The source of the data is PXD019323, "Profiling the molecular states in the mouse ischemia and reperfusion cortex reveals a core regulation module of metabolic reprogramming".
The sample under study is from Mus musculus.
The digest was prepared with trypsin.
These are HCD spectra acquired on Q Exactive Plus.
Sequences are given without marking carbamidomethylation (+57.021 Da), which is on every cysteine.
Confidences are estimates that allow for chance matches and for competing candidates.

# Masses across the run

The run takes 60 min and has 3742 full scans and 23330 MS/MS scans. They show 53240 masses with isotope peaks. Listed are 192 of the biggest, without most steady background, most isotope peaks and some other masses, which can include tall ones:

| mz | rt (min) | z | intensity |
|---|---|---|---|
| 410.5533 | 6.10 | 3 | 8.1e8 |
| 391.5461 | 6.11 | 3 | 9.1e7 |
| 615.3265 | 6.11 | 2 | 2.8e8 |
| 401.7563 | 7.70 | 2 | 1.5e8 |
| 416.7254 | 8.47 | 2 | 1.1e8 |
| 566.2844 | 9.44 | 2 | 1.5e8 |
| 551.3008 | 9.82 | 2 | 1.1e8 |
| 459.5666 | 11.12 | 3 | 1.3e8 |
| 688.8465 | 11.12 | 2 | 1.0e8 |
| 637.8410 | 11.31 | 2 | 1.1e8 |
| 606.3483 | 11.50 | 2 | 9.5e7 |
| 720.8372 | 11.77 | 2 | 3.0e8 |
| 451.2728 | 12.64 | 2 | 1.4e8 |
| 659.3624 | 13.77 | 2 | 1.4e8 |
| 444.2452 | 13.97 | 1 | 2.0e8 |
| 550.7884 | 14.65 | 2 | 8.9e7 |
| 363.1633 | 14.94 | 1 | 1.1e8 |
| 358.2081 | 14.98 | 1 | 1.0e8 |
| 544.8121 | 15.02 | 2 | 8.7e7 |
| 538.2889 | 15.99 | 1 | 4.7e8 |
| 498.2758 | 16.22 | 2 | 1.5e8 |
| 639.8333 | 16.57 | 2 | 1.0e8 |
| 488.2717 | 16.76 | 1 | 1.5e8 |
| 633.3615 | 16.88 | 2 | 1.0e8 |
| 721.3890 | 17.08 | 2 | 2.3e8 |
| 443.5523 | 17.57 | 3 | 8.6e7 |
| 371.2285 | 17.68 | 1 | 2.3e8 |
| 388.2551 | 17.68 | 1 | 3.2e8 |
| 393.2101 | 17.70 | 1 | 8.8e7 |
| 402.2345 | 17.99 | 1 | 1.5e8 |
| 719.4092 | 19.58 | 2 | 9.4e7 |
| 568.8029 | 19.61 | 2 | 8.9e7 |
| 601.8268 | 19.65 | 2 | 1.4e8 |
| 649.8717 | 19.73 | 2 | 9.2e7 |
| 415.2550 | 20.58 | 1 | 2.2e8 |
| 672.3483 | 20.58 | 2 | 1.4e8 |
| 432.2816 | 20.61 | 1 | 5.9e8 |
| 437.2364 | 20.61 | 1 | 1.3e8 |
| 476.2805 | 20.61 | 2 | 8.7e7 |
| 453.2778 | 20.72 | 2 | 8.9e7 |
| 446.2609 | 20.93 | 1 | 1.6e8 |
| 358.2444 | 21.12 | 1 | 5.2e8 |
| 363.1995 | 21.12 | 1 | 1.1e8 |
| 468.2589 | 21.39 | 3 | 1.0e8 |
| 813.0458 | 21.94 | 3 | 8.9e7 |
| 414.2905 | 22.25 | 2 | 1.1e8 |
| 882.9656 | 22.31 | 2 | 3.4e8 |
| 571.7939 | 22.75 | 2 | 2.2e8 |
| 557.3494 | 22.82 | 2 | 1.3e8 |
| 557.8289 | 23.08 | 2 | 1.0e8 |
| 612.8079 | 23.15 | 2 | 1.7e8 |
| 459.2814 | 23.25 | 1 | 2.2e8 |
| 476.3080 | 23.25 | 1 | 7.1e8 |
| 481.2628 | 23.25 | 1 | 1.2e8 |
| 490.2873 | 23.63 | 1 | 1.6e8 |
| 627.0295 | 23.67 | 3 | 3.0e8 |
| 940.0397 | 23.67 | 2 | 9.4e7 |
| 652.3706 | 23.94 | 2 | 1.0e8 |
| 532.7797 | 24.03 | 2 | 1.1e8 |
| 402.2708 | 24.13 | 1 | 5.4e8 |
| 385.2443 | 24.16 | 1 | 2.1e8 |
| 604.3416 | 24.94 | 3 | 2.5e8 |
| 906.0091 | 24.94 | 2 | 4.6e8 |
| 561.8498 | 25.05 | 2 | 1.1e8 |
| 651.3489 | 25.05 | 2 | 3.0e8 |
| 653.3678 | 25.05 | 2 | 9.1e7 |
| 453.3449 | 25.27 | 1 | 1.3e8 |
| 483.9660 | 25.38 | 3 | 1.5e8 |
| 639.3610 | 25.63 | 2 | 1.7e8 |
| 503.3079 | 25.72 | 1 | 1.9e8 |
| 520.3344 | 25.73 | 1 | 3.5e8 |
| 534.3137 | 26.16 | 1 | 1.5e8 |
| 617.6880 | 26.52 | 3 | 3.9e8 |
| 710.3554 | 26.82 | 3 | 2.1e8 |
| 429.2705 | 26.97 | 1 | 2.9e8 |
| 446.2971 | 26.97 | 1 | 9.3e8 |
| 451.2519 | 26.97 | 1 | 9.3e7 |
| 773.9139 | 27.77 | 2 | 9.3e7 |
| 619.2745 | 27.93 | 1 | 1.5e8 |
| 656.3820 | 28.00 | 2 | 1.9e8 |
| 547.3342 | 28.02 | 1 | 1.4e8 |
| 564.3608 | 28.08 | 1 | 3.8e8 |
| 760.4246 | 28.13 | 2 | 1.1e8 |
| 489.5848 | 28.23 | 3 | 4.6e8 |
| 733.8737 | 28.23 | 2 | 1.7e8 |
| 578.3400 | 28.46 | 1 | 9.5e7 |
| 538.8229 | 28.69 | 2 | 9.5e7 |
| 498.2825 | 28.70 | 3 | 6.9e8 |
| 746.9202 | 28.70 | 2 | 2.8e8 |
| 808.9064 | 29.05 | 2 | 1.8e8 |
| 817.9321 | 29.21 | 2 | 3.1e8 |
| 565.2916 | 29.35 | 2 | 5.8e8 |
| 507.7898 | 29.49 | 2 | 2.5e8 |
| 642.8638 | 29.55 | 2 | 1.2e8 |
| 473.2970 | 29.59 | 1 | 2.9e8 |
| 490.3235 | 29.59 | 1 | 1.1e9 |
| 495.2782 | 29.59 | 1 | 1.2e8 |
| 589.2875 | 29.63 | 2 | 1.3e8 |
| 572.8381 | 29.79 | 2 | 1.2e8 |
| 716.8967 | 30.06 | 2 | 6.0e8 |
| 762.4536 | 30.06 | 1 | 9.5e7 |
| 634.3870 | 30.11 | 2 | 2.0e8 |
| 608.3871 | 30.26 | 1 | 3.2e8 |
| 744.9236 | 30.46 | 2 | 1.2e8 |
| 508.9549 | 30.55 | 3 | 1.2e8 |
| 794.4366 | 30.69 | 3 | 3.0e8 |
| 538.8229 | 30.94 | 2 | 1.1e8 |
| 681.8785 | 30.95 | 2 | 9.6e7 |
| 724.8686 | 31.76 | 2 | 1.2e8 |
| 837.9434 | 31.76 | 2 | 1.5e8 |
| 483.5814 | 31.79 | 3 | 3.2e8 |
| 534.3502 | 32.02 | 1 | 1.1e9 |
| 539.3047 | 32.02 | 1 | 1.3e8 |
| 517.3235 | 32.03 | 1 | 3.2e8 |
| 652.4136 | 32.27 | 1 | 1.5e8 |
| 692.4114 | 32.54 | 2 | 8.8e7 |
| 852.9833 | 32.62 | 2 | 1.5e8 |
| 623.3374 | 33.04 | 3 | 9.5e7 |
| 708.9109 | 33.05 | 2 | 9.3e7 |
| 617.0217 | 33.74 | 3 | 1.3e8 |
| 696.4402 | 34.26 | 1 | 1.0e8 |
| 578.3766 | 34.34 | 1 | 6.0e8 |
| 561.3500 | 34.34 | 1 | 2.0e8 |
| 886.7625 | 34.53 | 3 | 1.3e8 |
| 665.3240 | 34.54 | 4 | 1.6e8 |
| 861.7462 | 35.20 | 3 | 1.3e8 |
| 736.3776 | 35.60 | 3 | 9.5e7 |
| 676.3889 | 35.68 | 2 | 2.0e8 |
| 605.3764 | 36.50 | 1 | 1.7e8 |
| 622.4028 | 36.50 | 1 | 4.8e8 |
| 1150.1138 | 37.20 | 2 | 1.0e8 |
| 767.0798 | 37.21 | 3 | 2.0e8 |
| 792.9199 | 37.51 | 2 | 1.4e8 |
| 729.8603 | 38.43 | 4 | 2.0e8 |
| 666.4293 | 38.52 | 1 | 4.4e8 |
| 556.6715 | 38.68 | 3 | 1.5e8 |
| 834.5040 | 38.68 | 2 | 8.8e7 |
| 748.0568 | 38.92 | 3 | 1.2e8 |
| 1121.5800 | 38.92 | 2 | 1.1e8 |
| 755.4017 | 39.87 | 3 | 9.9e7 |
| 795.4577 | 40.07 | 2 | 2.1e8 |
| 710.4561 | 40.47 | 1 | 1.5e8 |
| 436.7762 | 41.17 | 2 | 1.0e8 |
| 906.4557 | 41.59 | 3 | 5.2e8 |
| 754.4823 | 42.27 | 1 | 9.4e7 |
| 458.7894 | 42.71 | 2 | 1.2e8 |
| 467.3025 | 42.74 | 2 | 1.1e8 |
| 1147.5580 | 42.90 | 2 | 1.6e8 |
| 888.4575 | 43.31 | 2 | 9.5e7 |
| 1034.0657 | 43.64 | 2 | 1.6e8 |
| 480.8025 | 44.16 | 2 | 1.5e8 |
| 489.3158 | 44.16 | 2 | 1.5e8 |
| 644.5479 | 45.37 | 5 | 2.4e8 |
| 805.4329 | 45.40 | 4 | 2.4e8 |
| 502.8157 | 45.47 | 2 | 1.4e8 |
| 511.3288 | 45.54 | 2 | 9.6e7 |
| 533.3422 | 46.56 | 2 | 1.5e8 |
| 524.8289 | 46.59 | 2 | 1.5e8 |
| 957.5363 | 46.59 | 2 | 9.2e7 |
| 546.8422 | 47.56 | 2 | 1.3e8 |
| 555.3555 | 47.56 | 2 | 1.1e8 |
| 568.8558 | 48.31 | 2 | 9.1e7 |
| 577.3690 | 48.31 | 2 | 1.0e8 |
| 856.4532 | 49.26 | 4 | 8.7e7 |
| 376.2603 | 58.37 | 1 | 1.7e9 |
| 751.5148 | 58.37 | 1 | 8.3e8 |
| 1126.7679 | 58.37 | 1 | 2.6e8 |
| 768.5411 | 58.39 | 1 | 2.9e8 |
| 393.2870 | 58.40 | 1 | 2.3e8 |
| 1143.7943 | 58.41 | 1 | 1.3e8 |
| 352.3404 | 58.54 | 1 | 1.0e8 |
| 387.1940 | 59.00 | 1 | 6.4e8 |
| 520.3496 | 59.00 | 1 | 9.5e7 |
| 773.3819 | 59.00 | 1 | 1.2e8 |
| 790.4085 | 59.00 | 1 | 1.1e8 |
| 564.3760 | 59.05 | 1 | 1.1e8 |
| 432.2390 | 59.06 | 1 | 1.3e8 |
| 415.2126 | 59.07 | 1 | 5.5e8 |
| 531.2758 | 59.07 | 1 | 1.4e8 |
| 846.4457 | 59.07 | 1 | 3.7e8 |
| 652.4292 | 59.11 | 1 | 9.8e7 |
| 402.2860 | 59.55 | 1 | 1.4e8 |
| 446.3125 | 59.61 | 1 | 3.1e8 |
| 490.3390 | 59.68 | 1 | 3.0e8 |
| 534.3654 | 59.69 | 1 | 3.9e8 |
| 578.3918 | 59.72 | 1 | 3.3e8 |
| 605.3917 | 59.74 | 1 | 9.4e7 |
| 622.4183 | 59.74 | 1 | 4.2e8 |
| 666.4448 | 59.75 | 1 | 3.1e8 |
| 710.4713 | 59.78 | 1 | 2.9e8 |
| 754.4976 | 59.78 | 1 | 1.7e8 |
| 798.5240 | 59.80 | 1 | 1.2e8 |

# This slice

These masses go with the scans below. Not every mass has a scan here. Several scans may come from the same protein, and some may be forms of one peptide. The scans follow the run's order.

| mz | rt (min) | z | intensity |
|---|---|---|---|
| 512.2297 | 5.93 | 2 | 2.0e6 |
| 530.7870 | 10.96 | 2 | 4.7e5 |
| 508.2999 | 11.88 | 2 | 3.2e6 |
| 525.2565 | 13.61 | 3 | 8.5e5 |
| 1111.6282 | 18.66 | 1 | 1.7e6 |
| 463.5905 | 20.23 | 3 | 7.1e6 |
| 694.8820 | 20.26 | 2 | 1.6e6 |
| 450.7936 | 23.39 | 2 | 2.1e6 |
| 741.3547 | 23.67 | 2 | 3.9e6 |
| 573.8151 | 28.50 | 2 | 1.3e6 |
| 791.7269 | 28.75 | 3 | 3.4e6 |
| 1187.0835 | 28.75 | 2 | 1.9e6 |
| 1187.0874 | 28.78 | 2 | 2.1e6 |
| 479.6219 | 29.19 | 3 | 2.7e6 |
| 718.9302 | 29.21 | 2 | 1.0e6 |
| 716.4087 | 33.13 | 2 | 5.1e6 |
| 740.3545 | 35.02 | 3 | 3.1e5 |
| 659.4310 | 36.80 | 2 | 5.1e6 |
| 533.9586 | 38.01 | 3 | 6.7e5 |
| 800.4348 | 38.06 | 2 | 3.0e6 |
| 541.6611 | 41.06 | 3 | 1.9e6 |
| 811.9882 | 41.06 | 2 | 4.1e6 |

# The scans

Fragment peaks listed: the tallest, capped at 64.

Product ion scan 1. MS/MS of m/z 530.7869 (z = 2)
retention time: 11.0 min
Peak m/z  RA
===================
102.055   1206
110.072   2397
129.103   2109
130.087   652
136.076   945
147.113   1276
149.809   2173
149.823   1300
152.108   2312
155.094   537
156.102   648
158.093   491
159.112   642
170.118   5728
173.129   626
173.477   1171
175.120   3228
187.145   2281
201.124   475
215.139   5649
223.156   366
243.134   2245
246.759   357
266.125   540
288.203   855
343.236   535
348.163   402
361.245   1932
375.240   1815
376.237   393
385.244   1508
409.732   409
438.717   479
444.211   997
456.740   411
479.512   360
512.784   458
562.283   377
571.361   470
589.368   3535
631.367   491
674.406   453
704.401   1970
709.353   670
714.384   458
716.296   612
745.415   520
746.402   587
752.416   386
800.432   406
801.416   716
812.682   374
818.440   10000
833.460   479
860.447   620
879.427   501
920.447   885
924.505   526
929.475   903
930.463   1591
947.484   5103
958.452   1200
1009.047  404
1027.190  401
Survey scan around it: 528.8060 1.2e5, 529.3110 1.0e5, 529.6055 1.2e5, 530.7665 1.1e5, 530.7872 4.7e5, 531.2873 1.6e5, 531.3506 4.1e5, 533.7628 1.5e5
Suggested sequence: LENDK(+86.04)SIR
Probability correct: 90%
Protein: Enoyl-CoA delta isomerase 1, mitochondrial (Eci1, P42125)
Peak labels:
| m/z | ion |
|---|---|
| 102.06 | Imm-E |
| 158.09 | y1-NH3 |
| 173.13 | int. SI-CO |
| 175.12 | y1 |
| 201.12 | int. SI |
| 215.14 | a2 |
| 243.13 | b2 |
| 288.20 | y2 |
| 375.24 | y3 |
| 444.21 | int. NDK(+86.04) |
| 571.36 | y4-H2O |
| 589.37 | y4 |
| 704.40 | y5 |
| 800.43 | y6-H2O |
| 801.42 | y6-NH3 |
| 818.44 | y6 |
| 929.48 | y7-H2O |
| 930.46 | y7-NH3 |
| 947.48 | y7 |

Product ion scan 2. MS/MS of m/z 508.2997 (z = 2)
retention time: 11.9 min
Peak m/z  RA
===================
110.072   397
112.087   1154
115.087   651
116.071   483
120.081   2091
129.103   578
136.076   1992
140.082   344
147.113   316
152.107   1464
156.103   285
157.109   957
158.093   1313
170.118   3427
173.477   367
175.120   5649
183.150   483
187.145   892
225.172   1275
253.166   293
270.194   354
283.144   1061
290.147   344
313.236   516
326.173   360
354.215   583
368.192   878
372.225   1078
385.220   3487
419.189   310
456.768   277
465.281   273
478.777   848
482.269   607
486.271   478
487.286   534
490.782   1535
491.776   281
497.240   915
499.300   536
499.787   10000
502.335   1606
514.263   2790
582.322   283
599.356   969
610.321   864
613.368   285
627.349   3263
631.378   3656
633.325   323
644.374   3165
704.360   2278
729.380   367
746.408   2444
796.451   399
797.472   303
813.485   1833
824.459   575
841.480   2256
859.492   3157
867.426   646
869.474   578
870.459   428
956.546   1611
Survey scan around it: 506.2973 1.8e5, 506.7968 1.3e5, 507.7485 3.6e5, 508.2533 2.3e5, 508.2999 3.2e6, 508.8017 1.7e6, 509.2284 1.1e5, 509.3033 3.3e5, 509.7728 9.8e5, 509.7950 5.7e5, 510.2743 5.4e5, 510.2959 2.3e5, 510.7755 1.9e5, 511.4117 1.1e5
Suggested sequence: RLDELK(+86.04)R
Probability correct: 90%
Protein: ATP synthase F(0) complex subunit e, mitochondrial (Atp5me, Q06185) (or a close relative)
Peak labels:
| m/z | ion |
|---|---|
| 112.09 | Imm-R-NH3 |
| 157.11 | y1-H2O |
| 158.09 | y1-NH3 |
| 175.12 | y1 |
| 253.17 | b2-NH3 |
| 270.19 | b2 |
| 368.19 | b3-NH3 |
| 372.23 | y2-NH3 |
| 385.22 | b3 |
| 486.27 | a4 |
| 497.24 | b4-NH3 |
| 499.30 | parent-H2O++ |
| 499.79 | parent-NH3++ |
| 502.34 | y3 |
| 514.26 | b4 |
| 599.36 | a5 |
| 610.32 | b5-NH3 |
| 613.37 | y4-H2O |
| 627.35 | b5 |
| 631.38 | y4 |
| 729.38 | y5-NH3 |
| 746.41 | y5 |
| 813.49 | a6 |
| 824.46 | b6-NH3 |
| 841.48 | b6 |
| 859.49 | y6 |

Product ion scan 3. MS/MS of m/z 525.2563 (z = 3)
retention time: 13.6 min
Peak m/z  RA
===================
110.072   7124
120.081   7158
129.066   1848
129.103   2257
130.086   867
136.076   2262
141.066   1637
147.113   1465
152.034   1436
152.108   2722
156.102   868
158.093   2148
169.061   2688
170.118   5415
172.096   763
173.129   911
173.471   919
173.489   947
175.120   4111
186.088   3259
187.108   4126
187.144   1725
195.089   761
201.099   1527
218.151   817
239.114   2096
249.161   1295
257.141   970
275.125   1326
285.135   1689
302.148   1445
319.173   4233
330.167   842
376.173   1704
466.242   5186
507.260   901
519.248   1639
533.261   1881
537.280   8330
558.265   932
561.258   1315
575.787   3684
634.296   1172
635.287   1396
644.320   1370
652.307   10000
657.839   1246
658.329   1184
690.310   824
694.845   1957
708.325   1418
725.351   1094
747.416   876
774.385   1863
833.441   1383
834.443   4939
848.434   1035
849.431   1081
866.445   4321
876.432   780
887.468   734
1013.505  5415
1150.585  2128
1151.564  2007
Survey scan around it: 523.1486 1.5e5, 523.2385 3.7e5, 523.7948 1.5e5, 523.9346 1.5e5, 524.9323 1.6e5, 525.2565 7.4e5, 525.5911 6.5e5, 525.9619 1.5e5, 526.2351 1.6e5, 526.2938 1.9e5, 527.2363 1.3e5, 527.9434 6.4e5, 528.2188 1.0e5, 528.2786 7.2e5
Suggested sequence: GQTHHFK(+86.04)DAFSGR
Probability correct: 90%
Protein: Cystine/glutamate transporter (Slc7a11, Q9WTR6)
Peak labels:
| m/z | ion |
|---|---|
| 110.07 | Imm-H |
| 120.08 | Imm-F |
| 158.09 | a2 |
| 169.06 | b2-NH3 |
| 175.12 | y1 |
| 186.09 | b2 |
| 239.11 | int. TH |
| 257.14 | int. HF-CO |
| 275.13 | int. HH |
| 285.14 | int. HF |
| 302.15 | y3-NH3 |
| 319.17 | y3 |
| 330.17 | int. K(+86.04)D |
| 376.17 | int. THH |
| 466.24 | y4 |
| 507.26 | y8++ |
| 519.25 | b8++ |
| 533.26 | a5 |
| 537.28 | y5 |
| 561.26 | b5 |
| 575.79 | y9++ |
| 634.30 | y6-H2O |
| 635.29 | y6-NH3 |
| 644.32 | y10++ |
| 652.31 | y6 |
| 690.31 | b6-H2O |
| 694.85 | y11++ |
| 708.33 | b6 |
| 848.43 | y7-H2O |
| 849.43 | y7-H2O isotope |
| 866.45 | y7 |
| 1013.51 | y8 |
| 1150.59 | y9 |

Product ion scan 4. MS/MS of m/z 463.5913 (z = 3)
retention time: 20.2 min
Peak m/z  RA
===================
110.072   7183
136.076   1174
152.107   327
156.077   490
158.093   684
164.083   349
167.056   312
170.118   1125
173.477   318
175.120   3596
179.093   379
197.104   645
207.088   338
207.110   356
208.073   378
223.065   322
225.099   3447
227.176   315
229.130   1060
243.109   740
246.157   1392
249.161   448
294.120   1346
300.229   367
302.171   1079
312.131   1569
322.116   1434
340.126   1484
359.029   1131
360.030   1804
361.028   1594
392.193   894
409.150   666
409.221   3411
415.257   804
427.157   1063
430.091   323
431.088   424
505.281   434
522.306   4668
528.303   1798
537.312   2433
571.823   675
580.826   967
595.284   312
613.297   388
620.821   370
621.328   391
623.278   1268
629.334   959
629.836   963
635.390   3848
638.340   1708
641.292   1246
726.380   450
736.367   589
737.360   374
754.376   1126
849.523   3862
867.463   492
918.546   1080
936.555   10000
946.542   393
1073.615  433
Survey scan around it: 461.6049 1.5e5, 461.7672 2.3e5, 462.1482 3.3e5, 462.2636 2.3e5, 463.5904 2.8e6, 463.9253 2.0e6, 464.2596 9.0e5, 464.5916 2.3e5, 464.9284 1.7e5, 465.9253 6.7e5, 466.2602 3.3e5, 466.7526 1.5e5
Suggested sequence: IDSHSK(+86.04)ILYAR
Probability correct: 90%
Protein: COP9 signalosome complex subunit 1 (Gps1, Q99LD4)
Peak labels:
| m/z | ion |
|---|---|
| 110.07 | Imm-H |
| 136.08 | Imm-Y |
| 158.09 | y1-NH3 |
| 175.12 | y1 |
| 197.10 | int. SH-CO |
| 207.09 | int. SH-H2O |
| 225.10 | int. SH |
| 227.18 | int. IL |
| 229.13 | y2-NH3 |
| 246.16 | y2 |
| 294.12 | int. SHS-H2O |
| 302.17 | int. SK(+86.04) |
| 312.13 | int. SHS |
| 322.12 | int. DSH-H2O |
| 340.13 | int. DSH |
| 392.19 | y3-NH3 |
| 409.22 | y3 |
| 415.26 | int. SK(+86.04)I |
| 427.16 | int. DSHS |
| 505.28 | y4-NH3 |
| 522.31 | y4 |
| 528.30 | y8-H2O++ |
| 537.31 | y8++ |
| 571.82 | y9-H2O++ |
| 580.83 | y9++ |
| 629.33 | y10-H2O++ |
| 629.84 | y10-H2O++ isotope |
| 635.39 | y5 |
| 638.34 | y10++ |
| 726.38 | a6 |
| 736.37 | b6-H2O |
| 754.38 | b6 |
| 849.52 | y6 |
| 867.46 | b7 |
| 918.55 | y7-H2O |
| 936.56 | y7 |
| 1073.62 | y8 |

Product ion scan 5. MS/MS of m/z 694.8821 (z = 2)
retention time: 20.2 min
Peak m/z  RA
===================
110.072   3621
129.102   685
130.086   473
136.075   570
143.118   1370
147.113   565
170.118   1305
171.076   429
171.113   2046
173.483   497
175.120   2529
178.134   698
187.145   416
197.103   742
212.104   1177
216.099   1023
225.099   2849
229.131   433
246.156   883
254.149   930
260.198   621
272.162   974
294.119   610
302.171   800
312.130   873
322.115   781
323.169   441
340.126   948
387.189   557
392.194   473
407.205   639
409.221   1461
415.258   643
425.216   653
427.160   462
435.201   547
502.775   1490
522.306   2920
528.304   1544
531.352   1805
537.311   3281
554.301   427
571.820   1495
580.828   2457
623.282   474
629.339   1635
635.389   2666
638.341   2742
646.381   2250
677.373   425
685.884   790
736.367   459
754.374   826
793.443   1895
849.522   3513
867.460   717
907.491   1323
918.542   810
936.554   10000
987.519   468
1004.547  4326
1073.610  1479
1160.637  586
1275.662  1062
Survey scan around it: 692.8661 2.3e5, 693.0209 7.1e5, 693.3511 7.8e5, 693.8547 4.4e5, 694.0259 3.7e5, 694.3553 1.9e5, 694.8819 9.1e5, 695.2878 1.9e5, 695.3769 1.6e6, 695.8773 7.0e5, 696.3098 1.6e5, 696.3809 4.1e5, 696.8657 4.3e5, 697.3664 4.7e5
The same neutral mass as scan 4, in a different charge state and at about the same time. Shared peaks include that scan's y4, y5, y6, y7, y8, y8++, y9++ and y10++.
Suggested sequence: IDSHSK(+86.04)ILYAR
Probability correct: 90%
Protein: COP9 signalosome complex subunit 1 (Gps1, Q99LD4)
Peak labels:
| m/z | ion |
|---|---|
| 110.07 | Imm-H |
| 136.08 | Imm-Y |
| 175.12 | y1 |
| 197.10 | int. SH-CO |
| 225.10 | int. SH |
| 229.13 | y2-NH3 |
| 246.16 | y2 |
| 294.12 | int. SHS-H2O |
| 302.17 | int. SK(+86.04) |
| 312.13 | int. SHS |
| 322.12 | int. DSH-H2O |
| 340.13 | int. DSH |
| 392.19 | y3-NH3 |
| 409.22 | y3 |
| 415.26 | int. SK(+86.04)I |
| 427.16 | int. DSHS |
| 435.20 | b4-H2O |
| 522.31 | y4 |
| 528.30 | y8-H2O++ |
| 537.31 | y8++ |
| 571.82 | y9-H2O++ |
| 580.83 | y9++ |
| 629.34 | y10-H2O++ |
| 635.39 | y5 |
| 638.34 | y10++ |
| 685.88 | parent-H2O++ |
| 736.37 | b6-H2O |
| 754.37 | b6 |
| 849.52 | y6 |
| 867.46 | b7 |
| 918.54 | y7-H2O |
| 936.55 | y7 |
| 1073.61 | y8 |
| 1160.64 | y9 |
| 1275.66 | y10 |

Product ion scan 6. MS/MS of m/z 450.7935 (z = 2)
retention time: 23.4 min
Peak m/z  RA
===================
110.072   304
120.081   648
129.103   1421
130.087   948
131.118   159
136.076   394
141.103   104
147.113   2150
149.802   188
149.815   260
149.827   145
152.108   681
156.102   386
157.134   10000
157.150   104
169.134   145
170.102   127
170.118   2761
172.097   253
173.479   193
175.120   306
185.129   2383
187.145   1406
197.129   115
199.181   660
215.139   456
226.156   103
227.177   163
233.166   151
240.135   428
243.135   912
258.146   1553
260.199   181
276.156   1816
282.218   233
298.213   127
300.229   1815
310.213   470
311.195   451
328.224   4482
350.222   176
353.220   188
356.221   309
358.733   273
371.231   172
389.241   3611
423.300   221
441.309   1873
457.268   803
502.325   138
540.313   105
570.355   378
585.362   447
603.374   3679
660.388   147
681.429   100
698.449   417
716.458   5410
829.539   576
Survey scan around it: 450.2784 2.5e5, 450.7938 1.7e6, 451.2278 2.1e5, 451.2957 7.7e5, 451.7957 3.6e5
Suggested sequence: ALLK(+86.04)LEK
Probability correct: 90%
Protein: COP9 signalosome complex subunit 1 (Gps1, Q99LD4)
Peak labels:
| m/z | ion |
|---|---|
| 129.10 | y1-H2O |
| 130.09 | y1-NH3 |
| 147.11 | y1 |
| 157.13 | a2 |
| 185.13 | b2 |
| 199.18 | int. LL-CO |
| 215.14 | int. LE-CO |
| 227.18 | int. LL |
| 243.14 | int. LE |
| 258.15 | y2-H2O |
| 276.16 | y2 |
| 298.21 | b3 |
| 300.23 | int. LK(+86.04)-CO |
| 328.22 | int. LK(+86.04) |
| 350.22 | y5-NH3++ |
| 358.73 | y5++ |
| 371.23 | y3-H2O |
| 389.24 | y3 |
| 441.31 | int. LLK(+86.04) |
| 457.27 | int. K(+86.04)LE |
| 570.36 | int. LK(+86.04)LE |
| 585.36 | y4-H2O |
| 603.37 | y4 |
| 698.45 | y5-H2O |
| 716.46 | y5 |
| 829.54 | y6 |

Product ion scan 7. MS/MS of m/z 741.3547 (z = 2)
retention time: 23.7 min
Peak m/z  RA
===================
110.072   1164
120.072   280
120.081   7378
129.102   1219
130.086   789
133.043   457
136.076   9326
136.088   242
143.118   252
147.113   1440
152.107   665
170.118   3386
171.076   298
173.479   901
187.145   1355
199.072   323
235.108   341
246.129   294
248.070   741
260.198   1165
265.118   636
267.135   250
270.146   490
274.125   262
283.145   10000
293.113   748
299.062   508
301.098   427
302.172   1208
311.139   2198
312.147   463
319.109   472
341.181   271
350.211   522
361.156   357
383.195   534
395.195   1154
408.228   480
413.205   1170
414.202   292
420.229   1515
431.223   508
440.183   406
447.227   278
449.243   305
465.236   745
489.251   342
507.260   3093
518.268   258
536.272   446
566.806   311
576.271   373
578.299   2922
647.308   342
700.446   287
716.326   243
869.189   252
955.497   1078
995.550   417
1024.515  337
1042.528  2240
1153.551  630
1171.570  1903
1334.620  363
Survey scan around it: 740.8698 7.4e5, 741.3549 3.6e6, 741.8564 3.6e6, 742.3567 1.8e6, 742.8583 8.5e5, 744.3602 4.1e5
Suggested sequence: FYESK(+86.04)YASCLK
Probability correct: 90%
Protein: COP9 signalosome complex subunit 1 (Gps1, Q99LD4)
Peak labels:
| m/z | ion |
|---|---|
| 120.08 | Imm-F |
| 129.10 | y1-H2O |
| 130.09 | y1-NH3 |
| 133.04 | Imm-C(cam) |
| 136.08 | Imm-Y |
| 147.11 | y1 |
| 235.11 | int. YA |
| 246.13 | int. CL-CO |
| 248.07 | int. SC |
| 260.20 | y2 |
| 265.12 | int. YE-CO |
| 274.13 | int. CL |
| 283.15 | a2 |
| 293.11 | int. YE |
| 301.10 | int. ASC-H2O |
| 302.17 | int. SK(+86.04) |
| 311.14 | b2 |
| 319.11 | int. ASC |
| 361.16 | int. SCL |
| 420.23 | y3 |
| 440.18 | b3 |
| 447.23 | int. SK(+86.04)Y-H2O |
| 449.24 | int. K(+86.04)YA |
| 465.24 | int. SK(+86.04)Y |
| 489.25 | y4-H2O |
| 507.26 | y4 |
| 536.27 | int. SK(+86.04)YA |
| 578.30 | y5 |
| 955.50 | y7 |
| 1024.52 | y8-H2O |
| 1042.53 | y8 |
| 1153.55 | y9-H2O |
| 1171.57 | y9 |

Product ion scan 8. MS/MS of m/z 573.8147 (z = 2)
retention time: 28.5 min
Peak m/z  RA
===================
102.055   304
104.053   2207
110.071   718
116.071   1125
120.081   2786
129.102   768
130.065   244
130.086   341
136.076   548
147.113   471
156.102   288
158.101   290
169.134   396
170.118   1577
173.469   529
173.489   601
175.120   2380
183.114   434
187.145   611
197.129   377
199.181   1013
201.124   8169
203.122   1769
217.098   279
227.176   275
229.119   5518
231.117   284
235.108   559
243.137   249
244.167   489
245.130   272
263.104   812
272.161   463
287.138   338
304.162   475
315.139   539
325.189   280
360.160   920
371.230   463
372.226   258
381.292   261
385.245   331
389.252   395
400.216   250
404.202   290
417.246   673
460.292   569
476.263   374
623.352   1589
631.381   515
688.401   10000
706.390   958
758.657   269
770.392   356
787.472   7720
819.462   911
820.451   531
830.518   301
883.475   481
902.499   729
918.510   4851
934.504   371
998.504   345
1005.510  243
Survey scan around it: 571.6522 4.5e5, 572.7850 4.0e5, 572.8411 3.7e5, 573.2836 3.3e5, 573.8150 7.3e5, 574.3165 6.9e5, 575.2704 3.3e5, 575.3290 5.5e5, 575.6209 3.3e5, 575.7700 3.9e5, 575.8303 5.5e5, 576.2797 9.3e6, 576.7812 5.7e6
Suggested sequence: DLMVGK(+86.04)LER
Probability correct: 90%
Protein: Protein LZIC (Lzic, Q8K3C3)
Peak labels:
| m/z | ion |
|---|---|
| 102.06 | Imm-E |
| 104.05 | Imm-M |
| 175.12 | y1 |
| 201.12 | a2 |
| 203.12 | int. MV-CO |
| 229.12 | b2 |
| 231.12 | int. MV |
| 243.14 | int. LE |
| 244.17 | int. GK(+86.04)-CO |
| 245.13 | int. LM |
| 272.16 | int. GK(+86.04) |
| 287.14 | y2-NH3 |
| 304.16 | y2 |
| 360.16 | b3 |
| 371.23 | int. VGK(+86.04) |
| 385.25 | int. GK(+86.04)L |
| 400.22 | y3-NH3 |
| 417.25 | y3 |
| 631.38 | y4 |
| 688.40 | y5 |
| 787.47 | y6 |
| 918.51 | y7 |

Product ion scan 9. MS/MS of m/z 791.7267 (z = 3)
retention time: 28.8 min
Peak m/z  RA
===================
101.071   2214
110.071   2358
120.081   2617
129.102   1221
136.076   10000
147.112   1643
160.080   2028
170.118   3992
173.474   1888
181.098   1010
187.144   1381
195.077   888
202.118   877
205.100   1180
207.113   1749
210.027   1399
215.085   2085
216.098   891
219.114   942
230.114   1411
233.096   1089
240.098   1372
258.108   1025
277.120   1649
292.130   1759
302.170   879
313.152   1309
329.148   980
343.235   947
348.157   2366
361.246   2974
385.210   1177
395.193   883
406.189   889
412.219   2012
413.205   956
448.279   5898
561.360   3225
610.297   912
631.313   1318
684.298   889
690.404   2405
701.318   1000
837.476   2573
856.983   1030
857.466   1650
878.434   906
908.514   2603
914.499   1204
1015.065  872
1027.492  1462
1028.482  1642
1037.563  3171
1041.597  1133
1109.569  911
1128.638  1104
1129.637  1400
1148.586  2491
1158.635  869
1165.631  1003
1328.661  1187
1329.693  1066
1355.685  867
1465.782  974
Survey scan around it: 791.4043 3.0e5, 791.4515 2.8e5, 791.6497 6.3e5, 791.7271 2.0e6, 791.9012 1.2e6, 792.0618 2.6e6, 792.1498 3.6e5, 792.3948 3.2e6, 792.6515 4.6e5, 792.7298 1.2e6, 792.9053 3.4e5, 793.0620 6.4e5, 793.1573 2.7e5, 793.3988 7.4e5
Suggested sequence: QTTVSNSQQAYQEAFEISK(+86.04)K
Probability correct: 90%
Protein: 14-3-3 protein beta/alpha (Ywhab, Q9CQV8)
Peak labels:
| m/z | ion |
|---|---|
| 101.07 | a1 |
| 120.08 | Imm-F |
| 129.10 | y1-H2O |
| 136.08 | Imm-Y |
| 147.11 | y1 |
| 202.12 | a2 |
| 216.10 | int. SQ |
| 219.11 | int. AF |
| 230.11 | b2 |
| 240.10 | int. QE-H2O |
| 258.11 | int. QE |
| 277.12 | int. FE |
| 292.13 | int. YQ |
| 302.17 | int. SK(+86.04) |
| 313.15 | b3-H2O |
| 329.15 | int. QEA |
| 343.24 | y2-H2O |
| 348.16 | int. EAF |
| 361.25 | y2 |
| 412.22 | b4-H2O |
| 413.21 | b4-NH3 |
| 448.28 | y3 |
| 561.36 | y4 |
| 631.31 | b6 |
| 690.40 | y5 |
| 701.32 | b7-NH3 |
| 837.48 | y6 |
| 908.51 | y7 |
| 1027.49 | b10-H2O |
| 1028.48 | b10-NH3 |
| 1037.56 | y8 |
| 1148.59 | y9-NH3 |
| 1165.63 | y9 |
| 1328.66 | y10 |

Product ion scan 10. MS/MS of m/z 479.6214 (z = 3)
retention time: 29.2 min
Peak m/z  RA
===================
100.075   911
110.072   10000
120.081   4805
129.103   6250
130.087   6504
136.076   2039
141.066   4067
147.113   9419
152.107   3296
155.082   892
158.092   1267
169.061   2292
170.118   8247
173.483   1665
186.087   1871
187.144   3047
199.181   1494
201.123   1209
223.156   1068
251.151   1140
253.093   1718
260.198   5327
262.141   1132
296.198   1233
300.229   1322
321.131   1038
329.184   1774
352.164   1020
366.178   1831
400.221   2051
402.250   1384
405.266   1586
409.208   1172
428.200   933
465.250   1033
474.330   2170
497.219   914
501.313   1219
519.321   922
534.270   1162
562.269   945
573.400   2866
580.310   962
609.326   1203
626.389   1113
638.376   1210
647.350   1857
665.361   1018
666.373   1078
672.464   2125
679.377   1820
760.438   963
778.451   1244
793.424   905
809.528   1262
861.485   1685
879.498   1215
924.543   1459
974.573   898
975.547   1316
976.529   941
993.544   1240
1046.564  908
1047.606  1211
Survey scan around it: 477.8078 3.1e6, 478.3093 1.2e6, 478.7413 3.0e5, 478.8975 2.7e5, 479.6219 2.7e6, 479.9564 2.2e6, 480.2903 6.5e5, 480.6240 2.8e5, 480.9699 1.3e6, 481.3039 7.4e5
Suggested sequence: ANK(+86.04)LDHVVTIIK
Probability correct: 90%
Protein: Protein arginine N-methyltransferase 1 (Prmt1, Q9JIF0)
Peak labels:
| m/z | ion |
|---|---|
| 110.07 | Imm-H |
| 129.10 | y1-H2O |
| 130.09 | y1-NH3 |
| 147.11 | y1 |
| 158.09 | a2 |
| 169.06 | b2-NH3 |
| 186.09 | b2 |
| 187.14 | y3++ |
| 201.12 | int. VT |
| 253.09 | int. DH |
| 260.20 | y2 |
| 329.18 | int. NK(+86.04) |
| 352.16 | int. DHV |
| 366.18 | int. LDH |
| 400.22 | b3 |
| 405.27 | y7++ |
| 465.25 | int. LDHV |
| 474.33 | y4 |
| 519.32 | y9++ |
| 573.40 | y5 |
| 580.31 | int. K(+86.04)LDH |
| 626.39 | y10++ |
| 672.46 | y6 |
| 809.53 | y7 |
| 924.54 | y8 |
| 1046.56 | b9-H2O |

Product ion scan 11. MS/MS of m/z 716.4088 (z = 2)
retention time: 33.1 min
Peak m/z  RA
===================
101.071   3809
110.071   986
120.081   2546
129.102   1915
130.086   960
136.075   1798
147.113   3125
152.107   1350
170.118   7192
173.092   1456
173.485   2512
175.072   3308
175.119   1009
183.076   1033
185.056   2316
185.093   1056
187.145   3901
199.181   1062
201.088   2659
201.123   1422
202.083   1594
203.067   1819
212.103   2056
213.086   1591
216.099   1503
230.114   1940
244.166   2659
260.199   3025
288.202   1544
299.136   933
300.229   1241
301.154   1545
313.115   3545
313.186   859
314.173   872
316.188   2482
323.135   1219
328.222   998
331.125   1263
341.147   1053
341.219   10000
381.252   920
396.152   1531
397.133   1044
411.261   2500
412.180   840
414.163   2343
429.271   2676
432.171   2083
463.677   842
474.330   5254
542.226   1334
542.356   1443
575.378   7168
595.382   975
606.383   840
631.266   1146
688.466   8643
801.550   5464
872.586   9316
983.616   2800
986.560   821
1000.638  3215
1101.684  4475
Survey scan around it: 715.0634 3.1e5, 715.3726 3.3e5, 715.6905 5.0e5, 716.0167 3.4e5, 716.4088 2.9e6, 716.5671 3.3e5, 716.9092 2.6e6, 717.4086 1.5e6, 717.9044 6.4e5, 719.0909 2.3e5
Suggested sequence: DSQTQAILTK(+86.04)LK
Probability correct: 90%
Protein: COP9 signalosome complex subunit 1 (Gps1, Q99LD4)
Peak labels:
| m/z | ion |
|---|---|
| 101.07 | Imm-Q |
| 129.10 | y1-H2O |
| 130.09 | y1-NH3 |
| 147.11 | y1 |
| 175.07 | a2 |
| 185.06 | b2-H2O |
| 203.07 | b2 |
| 212.10 | int. QT-H2O |
| 216.10 | int. SQ |
| 230.11 | int. QT |
| 260.20 | y2 |
| 300.23 | int. K(+86.04)L-CO |
| 301.15 | int. TQA |
| 313.12 | b3-H2O |
| 313.19 | int. QAI |
| 316.19 | int. TK(+86.04) |
| 328.22 | int. K(+86.04)L |
| 331.13 | b3 |
| 411.26 | int. LTK(+86.04)-H2O |
| 414.16 | b4-H2O |
| 429.27 | int. LTK(+86.04) |
| 432.17 | b4 |
| 474.33 | y3 |
| 542.23 | b5-H2O |
| 542.36 | int. ILTK(+86.04) |
| 575.38 | y4 |
| 606.38 | y10-H2O++ |
| 631.27 | b6 |
| 688.47 | y5 |
| 801.55 | y6 |
| 872.59 | y7 |
| 983.62 | y8-NH3 |
| 1000.64 | y8 |
| 1101.68 | y9 |

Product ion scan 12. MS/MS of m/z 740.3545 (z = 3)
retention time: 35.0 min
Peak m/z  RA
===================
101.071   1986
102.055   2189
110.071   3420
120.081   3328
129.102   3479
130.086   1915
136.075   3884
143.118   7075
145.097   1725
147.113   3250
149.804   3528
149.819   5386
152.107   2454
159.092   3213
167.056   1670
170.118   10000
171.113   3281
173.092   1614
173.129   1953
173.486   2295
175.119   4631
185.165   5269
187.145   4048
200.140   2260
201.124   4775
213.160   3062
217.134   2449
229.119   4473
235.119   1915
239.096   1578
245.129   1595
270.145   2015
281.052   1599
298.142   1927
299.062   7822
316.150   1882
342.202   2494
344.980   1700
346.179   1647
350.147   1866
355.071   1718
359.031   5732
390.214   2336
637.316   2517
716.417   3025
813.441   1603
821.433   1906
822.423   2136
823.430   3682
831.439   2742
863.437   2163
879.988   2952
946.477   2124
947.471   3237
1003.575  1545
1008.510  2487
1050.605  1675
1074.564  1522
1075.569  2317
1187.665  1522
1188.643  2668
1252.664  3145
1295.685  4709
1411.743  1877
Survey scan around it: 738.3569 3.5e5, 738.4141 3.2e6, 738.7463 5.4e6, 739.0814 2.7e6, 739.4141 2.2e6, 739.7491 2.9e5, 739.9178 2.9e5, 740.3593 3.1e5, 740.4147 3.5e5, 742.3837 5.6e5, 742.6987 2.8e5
Suggested sequence: ATEDGTPHDPYK(+86.04)ALWFER
Probability correct: 40%
Lower-ranked matches: another sequence or form (confidence 60%)
Protein: Oxysterol-binding protein 1 (Osbp, Q3B7Z2), if the peptide is right
Peak labels:
| m/z | ion |
|---|---|
| 102.06 | Imm-E |
| 110.07 | Imm-H |
| 120.08 | Imm-F |
| 136.08 | Imm-Y |
| 145.10 | a2 |
| 159.09 | Imm-W |
| 173.09 | b2 |
| 175.12 | y1 |
| 637.32 | y4 |
| 821.43 | y6 |
| 1295.69 | y9 |

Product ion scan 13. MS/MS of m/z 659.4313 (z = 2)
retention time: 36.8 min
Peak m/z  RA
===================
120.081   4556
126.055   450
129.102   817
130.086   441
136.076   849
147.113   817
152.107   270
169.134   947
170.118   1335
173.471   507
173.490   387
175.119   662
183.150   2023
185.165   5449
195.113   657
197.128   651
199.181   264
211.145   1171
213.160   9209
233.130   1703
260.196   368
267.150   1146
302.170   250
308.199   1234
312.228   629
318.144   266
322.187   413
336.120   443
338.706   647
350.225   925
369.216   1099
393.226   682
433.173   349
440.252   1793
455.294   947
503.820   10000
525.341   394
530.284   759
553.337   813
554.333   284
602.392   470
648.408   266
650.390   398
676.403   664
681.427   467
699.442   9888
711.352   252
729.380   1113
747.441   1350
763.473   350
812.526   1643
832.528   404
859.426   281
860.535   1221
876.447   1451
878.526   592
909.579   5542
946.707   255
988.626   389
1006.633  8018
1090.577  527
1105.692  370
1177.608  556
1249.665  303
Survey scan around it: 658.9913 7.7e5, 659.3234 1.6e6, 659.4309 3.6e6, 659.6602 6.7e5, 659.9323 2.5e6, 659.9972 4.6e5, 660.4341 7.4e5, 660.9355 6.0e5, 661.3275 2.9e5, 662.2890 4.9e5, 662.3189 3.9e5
Suggested sequence: IVVPPLPGK(+86.04)ALK
Probability correct: 90%
Protein: Sorting nexin-12 (Snx12, O70493)
Peak labels:
| m/z | ion |
|---|---|
| 129.10 | y1-H2O |
| 130.09 | y1-NH3 |
| 147.11 | y1 |
| 169.13 | int. VP-CO |
| 183.15 | int. PL-CO |
| 185.17 | a2 |
| 195.11 | int. PP |
| 197.13 | int. VP |
| 211.15 | int. PL |
| 213.16 | b2 |
| 260.20 | y2 |
| 308.20 | int. PPL |
| 312.23 | b3 |
| 350.23 | y6++ |
| 369.22 | int. PGK(+86.04) |
| 440.25 | int. PGK(+86.04)A |
| 455.29 | y8++ |
| 503.82 | y9++ |
| 553.34 | int. PGK(+86.04)AL |
| 602.39 | y5 |
| 650.39 | int. PLPGK(+86.04)A |
| 676.40 | int. PPLPGK(+86.04) |
| 699.44 | y6 |
| 812.53 | y7 |
| 909.58 | y8 |
| 1006.63 | y9 |
| 1105.69 | y10 |

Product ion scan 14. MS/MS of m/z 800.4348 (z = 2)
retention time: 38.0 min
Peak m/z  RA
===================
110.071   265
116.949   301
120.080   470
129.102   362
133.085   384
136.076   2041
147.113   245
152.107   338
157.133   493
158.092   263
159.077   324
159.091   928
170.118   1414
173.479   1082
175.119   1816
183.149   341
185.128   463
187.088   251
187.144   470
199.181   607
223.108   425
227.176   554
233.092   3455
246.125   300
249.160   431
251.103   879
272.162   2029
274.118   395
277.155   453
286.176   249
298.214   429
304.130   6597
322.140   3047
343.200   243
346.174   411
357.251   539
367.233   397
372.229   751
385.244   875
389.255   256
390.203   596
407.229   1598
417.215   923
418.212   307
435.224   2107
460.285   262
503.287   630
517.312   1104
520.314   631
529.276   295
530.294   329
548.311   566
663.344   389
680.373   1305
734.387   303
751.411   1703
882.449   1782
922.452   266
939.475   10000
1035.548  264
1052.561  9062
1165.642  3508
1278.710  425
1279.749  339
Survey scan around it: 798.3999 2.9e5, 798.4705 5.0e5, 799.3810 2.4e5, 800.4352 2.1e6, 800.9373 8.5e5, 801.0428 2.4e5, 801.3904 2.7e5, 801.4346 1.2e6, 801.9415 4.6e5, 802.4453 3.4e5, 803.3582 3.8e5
Suggested sequence: YSALIIGMAYGAK(+86.04)R
Probability correct: 90%
Protein: ATP synthase F(0) complex subunit e, mitochondrial (Atp5me, Q06185)
Peak labels:
| m/z | ion |
|---|---|
| 136.08 | Imm-Y |
| 157.13 | int. AL-CO |
| 158.09 | y1-NH3 |
| 159.08 | int. SA |
| 175.12 | y1 |
| 185.13 | int. AL |
| 199.18 | int. LI-CO |
| 223.11 | a2 |
| 227.18 | int. LI |
| 233.09 | b2-H2O |
| 251.10 | b2 |
| 272.16 | int. SAL |
| 286.18 | int. AK(+86.04) |
| 298.21 | int. ALI |
| 304.13 | b3-H2O |
| 322.14 | b3 |
| 343.20 | int. GAK(+86.04) |
| 372.23 | y2-NH3 |
| 385.24 | int. SALI |
| 389.26 | y2 |
| 407.23 | a4 |
| 417.22 | b4-H2O |
| 435.22 | b4 |
| 460.29 | y3 |
| 517.31 | y4 |
| 520.31 | a5 |
| 530.29 | b5-H2O |
| 548.31 | b5 |
| 663.34 | y5-NH3 |
| 680.37 | y5 |
| 734.39 | y6-NH3 |
| 751.41 | y6 |
| 882.45 | y7 |
| 922.45 | y8-NH3 |
| 939.48 | y8 |
| 1052.56 | y9 |
| 1165.64 | y10 |
| 1278.71 | y11 |

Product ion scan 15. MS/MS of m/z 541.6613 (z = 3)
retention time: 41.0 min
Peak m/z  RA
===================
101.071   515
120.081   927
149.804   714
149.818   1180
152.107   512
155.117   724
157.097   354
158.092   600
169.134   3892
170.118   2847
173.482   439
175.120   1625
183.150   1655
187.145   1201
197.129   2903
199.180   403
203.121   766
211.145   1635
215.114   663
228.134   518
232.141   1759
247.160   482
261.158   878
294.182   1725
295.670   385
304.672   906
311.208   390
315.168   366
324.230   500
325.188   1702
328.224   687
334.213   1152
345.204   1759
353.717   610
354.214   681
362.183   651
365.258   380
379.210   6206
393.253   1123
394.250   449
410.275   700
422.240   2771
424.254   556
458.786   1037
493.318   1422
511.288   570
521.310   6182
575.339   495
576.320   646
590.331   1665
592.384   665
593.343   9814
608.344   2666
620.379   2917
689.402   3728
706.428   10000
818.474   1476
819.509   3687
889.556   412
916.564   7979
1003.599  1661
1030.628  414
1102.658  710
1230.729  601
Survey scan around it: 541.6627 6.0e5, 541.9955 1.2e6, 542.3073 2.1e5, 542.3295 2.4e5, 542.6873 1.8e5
Suggested sequence: VPPVQVSPLIK(+86.04)FGR
Probability correct: 90%
Protein: ATP synthase F(0) complex subunit e, mitochondrial (Atp5me, Q06185)
Peak labels:
| m/z | ion |
|---|---|
| 101.07 | Imm-Q |
| 120.08 | Imm-F |
| 158.09 | y1-NH3 |
| 169.13 | a2 |
| 175.12 | y1 |
| 183.15 | int. PL-CO |
| 197.13 | b2 |
| 211.15 | int. PL |
| 215.11 | y2-NH3 |
| 228.13 | int. VQ |
| 232.14 | y2 |
| 294.18 | b3 |
| 315.17 | int. QVS |
| 324.23 | int. PLI |
| 325.19 | int. PVQ |
| 328.22 | int. IK(+86.04) |
| 345.20 | y5-NH3++ |
| 353.72 | y5++ |
| 362.18 | y3-NH3 |
| 365.26 | a4 |
| 379.21 | y3 |
| 393.25 | b4 |
| 422.24 | int. PPVQ |
| 424.25 | int. PVQV |
| 458.79 | y7++ |
| 493.32 | a5 |
| 511.29 | int. PVQVS |
| 521.31 | b5 |
| 576.32 | y4-NH3 |
| 592.38 | a6 |
| 593.34 | y4 |
| 608.34 | int. PPVQVS |
| 620.38 | b6 |
| 689.40 | b7-H2O |
| 706.43 | y5 |
| 819.51 | y6 |
| 916.56 | y7 |
| 1003.60 | y8 |
| 1030.63 | b10 |
| 1102.66 | y9 |
| 1230.73 | y10 |

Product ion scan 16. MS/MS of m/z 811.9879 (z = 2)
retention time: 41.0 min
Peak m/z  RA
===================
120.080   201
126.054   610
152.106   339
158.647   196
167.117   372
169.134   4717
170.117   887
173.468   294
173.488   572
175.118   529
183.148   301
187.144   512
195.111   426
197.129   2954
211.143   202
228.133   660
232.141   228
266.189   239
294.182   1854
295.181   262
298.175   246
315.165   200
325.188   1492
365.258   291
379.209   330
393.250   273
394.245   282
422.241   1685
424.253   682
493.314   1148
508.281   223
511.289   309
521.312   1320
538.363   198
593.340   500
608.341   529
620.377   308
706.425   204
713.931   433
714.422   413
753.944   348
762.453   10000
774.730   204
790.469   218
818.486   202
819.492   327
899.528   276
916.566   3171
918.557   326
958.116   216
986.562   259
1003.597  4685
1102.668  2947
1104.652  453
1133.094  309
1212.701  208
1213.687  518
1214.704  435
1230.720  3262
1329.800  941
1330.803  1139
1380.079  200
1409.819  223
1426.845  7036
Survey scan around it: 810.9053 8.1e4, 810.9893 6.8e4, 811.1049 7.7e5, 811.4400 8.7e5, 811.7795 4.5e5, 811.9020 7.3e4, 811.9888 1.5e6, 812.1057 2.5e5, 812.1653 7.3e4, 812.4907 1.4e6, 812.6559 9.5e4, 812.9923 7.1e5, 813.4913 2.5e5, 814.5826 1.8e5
Same neutral mass as scan 15, in a different charge state and at about the same time. The peaks in common include that scan's y2, y3, y4, y5, y7, y8, y9 and y10.
Suggested sequence: VPPVQVSPLIK(+86.04)FGR
Probability correct: 90%
Protein: ATP synthase F(0) complex subunit e, mitochondrial (Atp5me, Q06185)
Peak labels:
| m/z | ion |
|---|---|
| 120.08 | Imm-F |
| 167.12 | int. PP-CO |
| 169.13 | a2 |
| 175.12 | y1 |
| 183.15 | int. PL-CO |
| 195.11 | int. PP |
| 197.13 | b2 |
| 211.14 | int. PL |
| 228.13 | int. VQ |
| 232.14 | y2 |
| 266.19 | a3 |
| 294.18 | b3 |
| 298.18 | int. SPL |
| 315.17 | int. QVS |
| 325.19 | int. PVQ |
| 365.26 | a4 |
| 379.21 | y3 |
| 393.25 | b4 |
| 422.24 | int. PPVQ |
| 493.31 | a5 |
| 511.29 | int. PVQVS |
| 521.31 | b5 |
| 538.36 | int. PLIK(+86.04) |
| 593.34 | y4 |
| 608.34 | int. PPVQVS |
| 620.38 | b6 |
| 706.43 | y5 |
| 713.93 | y12++ |
| 753.94 | y13-NH3++ |
| 762.45 | y13++ |
| 899.53 | b9-H2O |
| 916.57 | y7 |
| 986.56 | y8-NH3 |
| 1003.60 | y8 |
| 1102.67 | y9 |
| 1212.70 | y10-H2O |
| 1213.69 | y10-NH3 |
| 1230.72 | y10 |
| 1329.80 | y11 |
| 1330.80 | y11 isotope |
| 1409.82 | y12-NH3 |
| 1426.85 | y12 |

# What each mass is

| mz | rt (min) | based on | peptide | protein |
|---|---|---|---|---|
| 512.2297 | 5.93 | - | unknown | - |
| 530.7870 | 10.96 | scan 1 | LENDK(+86.04)SIR | Eci1 |
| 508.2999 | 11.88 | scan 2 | RLDELK(+86.04)R | Atp5me (or a close relative) |
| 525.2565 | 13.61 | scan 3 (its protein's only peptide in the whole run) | GQTHHFK(+86.04)DAFSGR | Slc7a11 (rests on one peptide) |
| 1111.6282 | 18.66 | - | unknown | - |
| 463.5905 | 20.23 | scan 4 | IDSHSK(+86.04)ILYAR | Gps1 |
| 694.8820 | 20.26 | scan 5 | IDSHSK(+86.04)ILYAR | Gps1 |
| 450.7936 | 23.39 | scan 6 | ALLK(+86.04)LEK | Gps1 |
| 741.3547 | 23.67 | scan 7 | FYESK(+86.04)YASCLK | Gps1 |
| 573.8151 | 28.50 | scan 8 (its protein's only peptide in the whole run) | DLMVGK(+86.04)LER | Lzic (rests on one peptide) |
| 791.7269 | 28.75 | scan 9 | QTTVSNSQQAYQEAFEISK(+86.04)K | Ywhab |
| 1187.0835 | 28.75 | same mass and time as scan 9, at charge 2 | QTTVSNSQQAYQEAFEISK(+86.04)K | Ywhab |
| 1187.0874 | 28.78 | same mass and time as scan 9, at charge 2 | QTTVSNSQQAYQEAFEISK(+86.04)K | Ywhab |
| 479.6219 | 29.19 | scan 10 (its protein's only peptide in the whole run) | ANK(+86.04)LDHVVTIIK | Prmt1 (rests on one peptide) |
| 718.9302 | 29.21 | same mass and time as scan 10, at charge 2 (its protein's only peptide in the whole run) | ANK(+86.04)LDHVVTIIK | Prmt1 (rests on one peptide) |
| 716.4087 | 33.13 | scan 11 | DSQTQAILTK(+86.04)LK | Gps1 |
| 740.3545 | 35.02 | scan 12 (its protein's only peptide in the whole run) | ATEDGTPHDPYK(+86.04)ALWFER (only a guess) | Osbp, if the peptide is right (rests on one peptide) |
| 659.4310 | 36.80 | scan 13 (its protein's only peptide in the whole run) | IVVPPLPGK(+86.04)ALK | Snx12 (rests on one peptide) |
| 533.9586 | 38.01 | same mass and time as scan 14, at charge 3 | YSALIIGMAYGAK(+86.04)R | Atp5me |
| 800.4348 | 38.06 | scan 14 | YSALIIGMAYGAK(+86.04)R | Atp5me |
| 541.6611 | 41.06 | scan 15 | VPPVQVSPLIK(+86.04)FGR | Atp5me |
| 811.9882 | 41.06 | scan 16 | VPPVQVSPLIK(+86.04)FGR | Atp5me |

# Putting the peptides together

- Scans 2, 14, 15 and 16: 3 peptides of ATP synthase F(0) complex subunit e, mitochondrial (Atp5me, Q06185). These scans cover residues 2-29 and 50-56 of its 71 residues. 1 of the peptides could also come from a close relative.
- Scans 4, 5, 6, 7 and 11: 4 peptides of COP9 signalosome complex subunit 1 (Gps1, Q99LD4). These scans cover residues 118-124, 219-230, 313-323 and 397-407 of its 471 residues.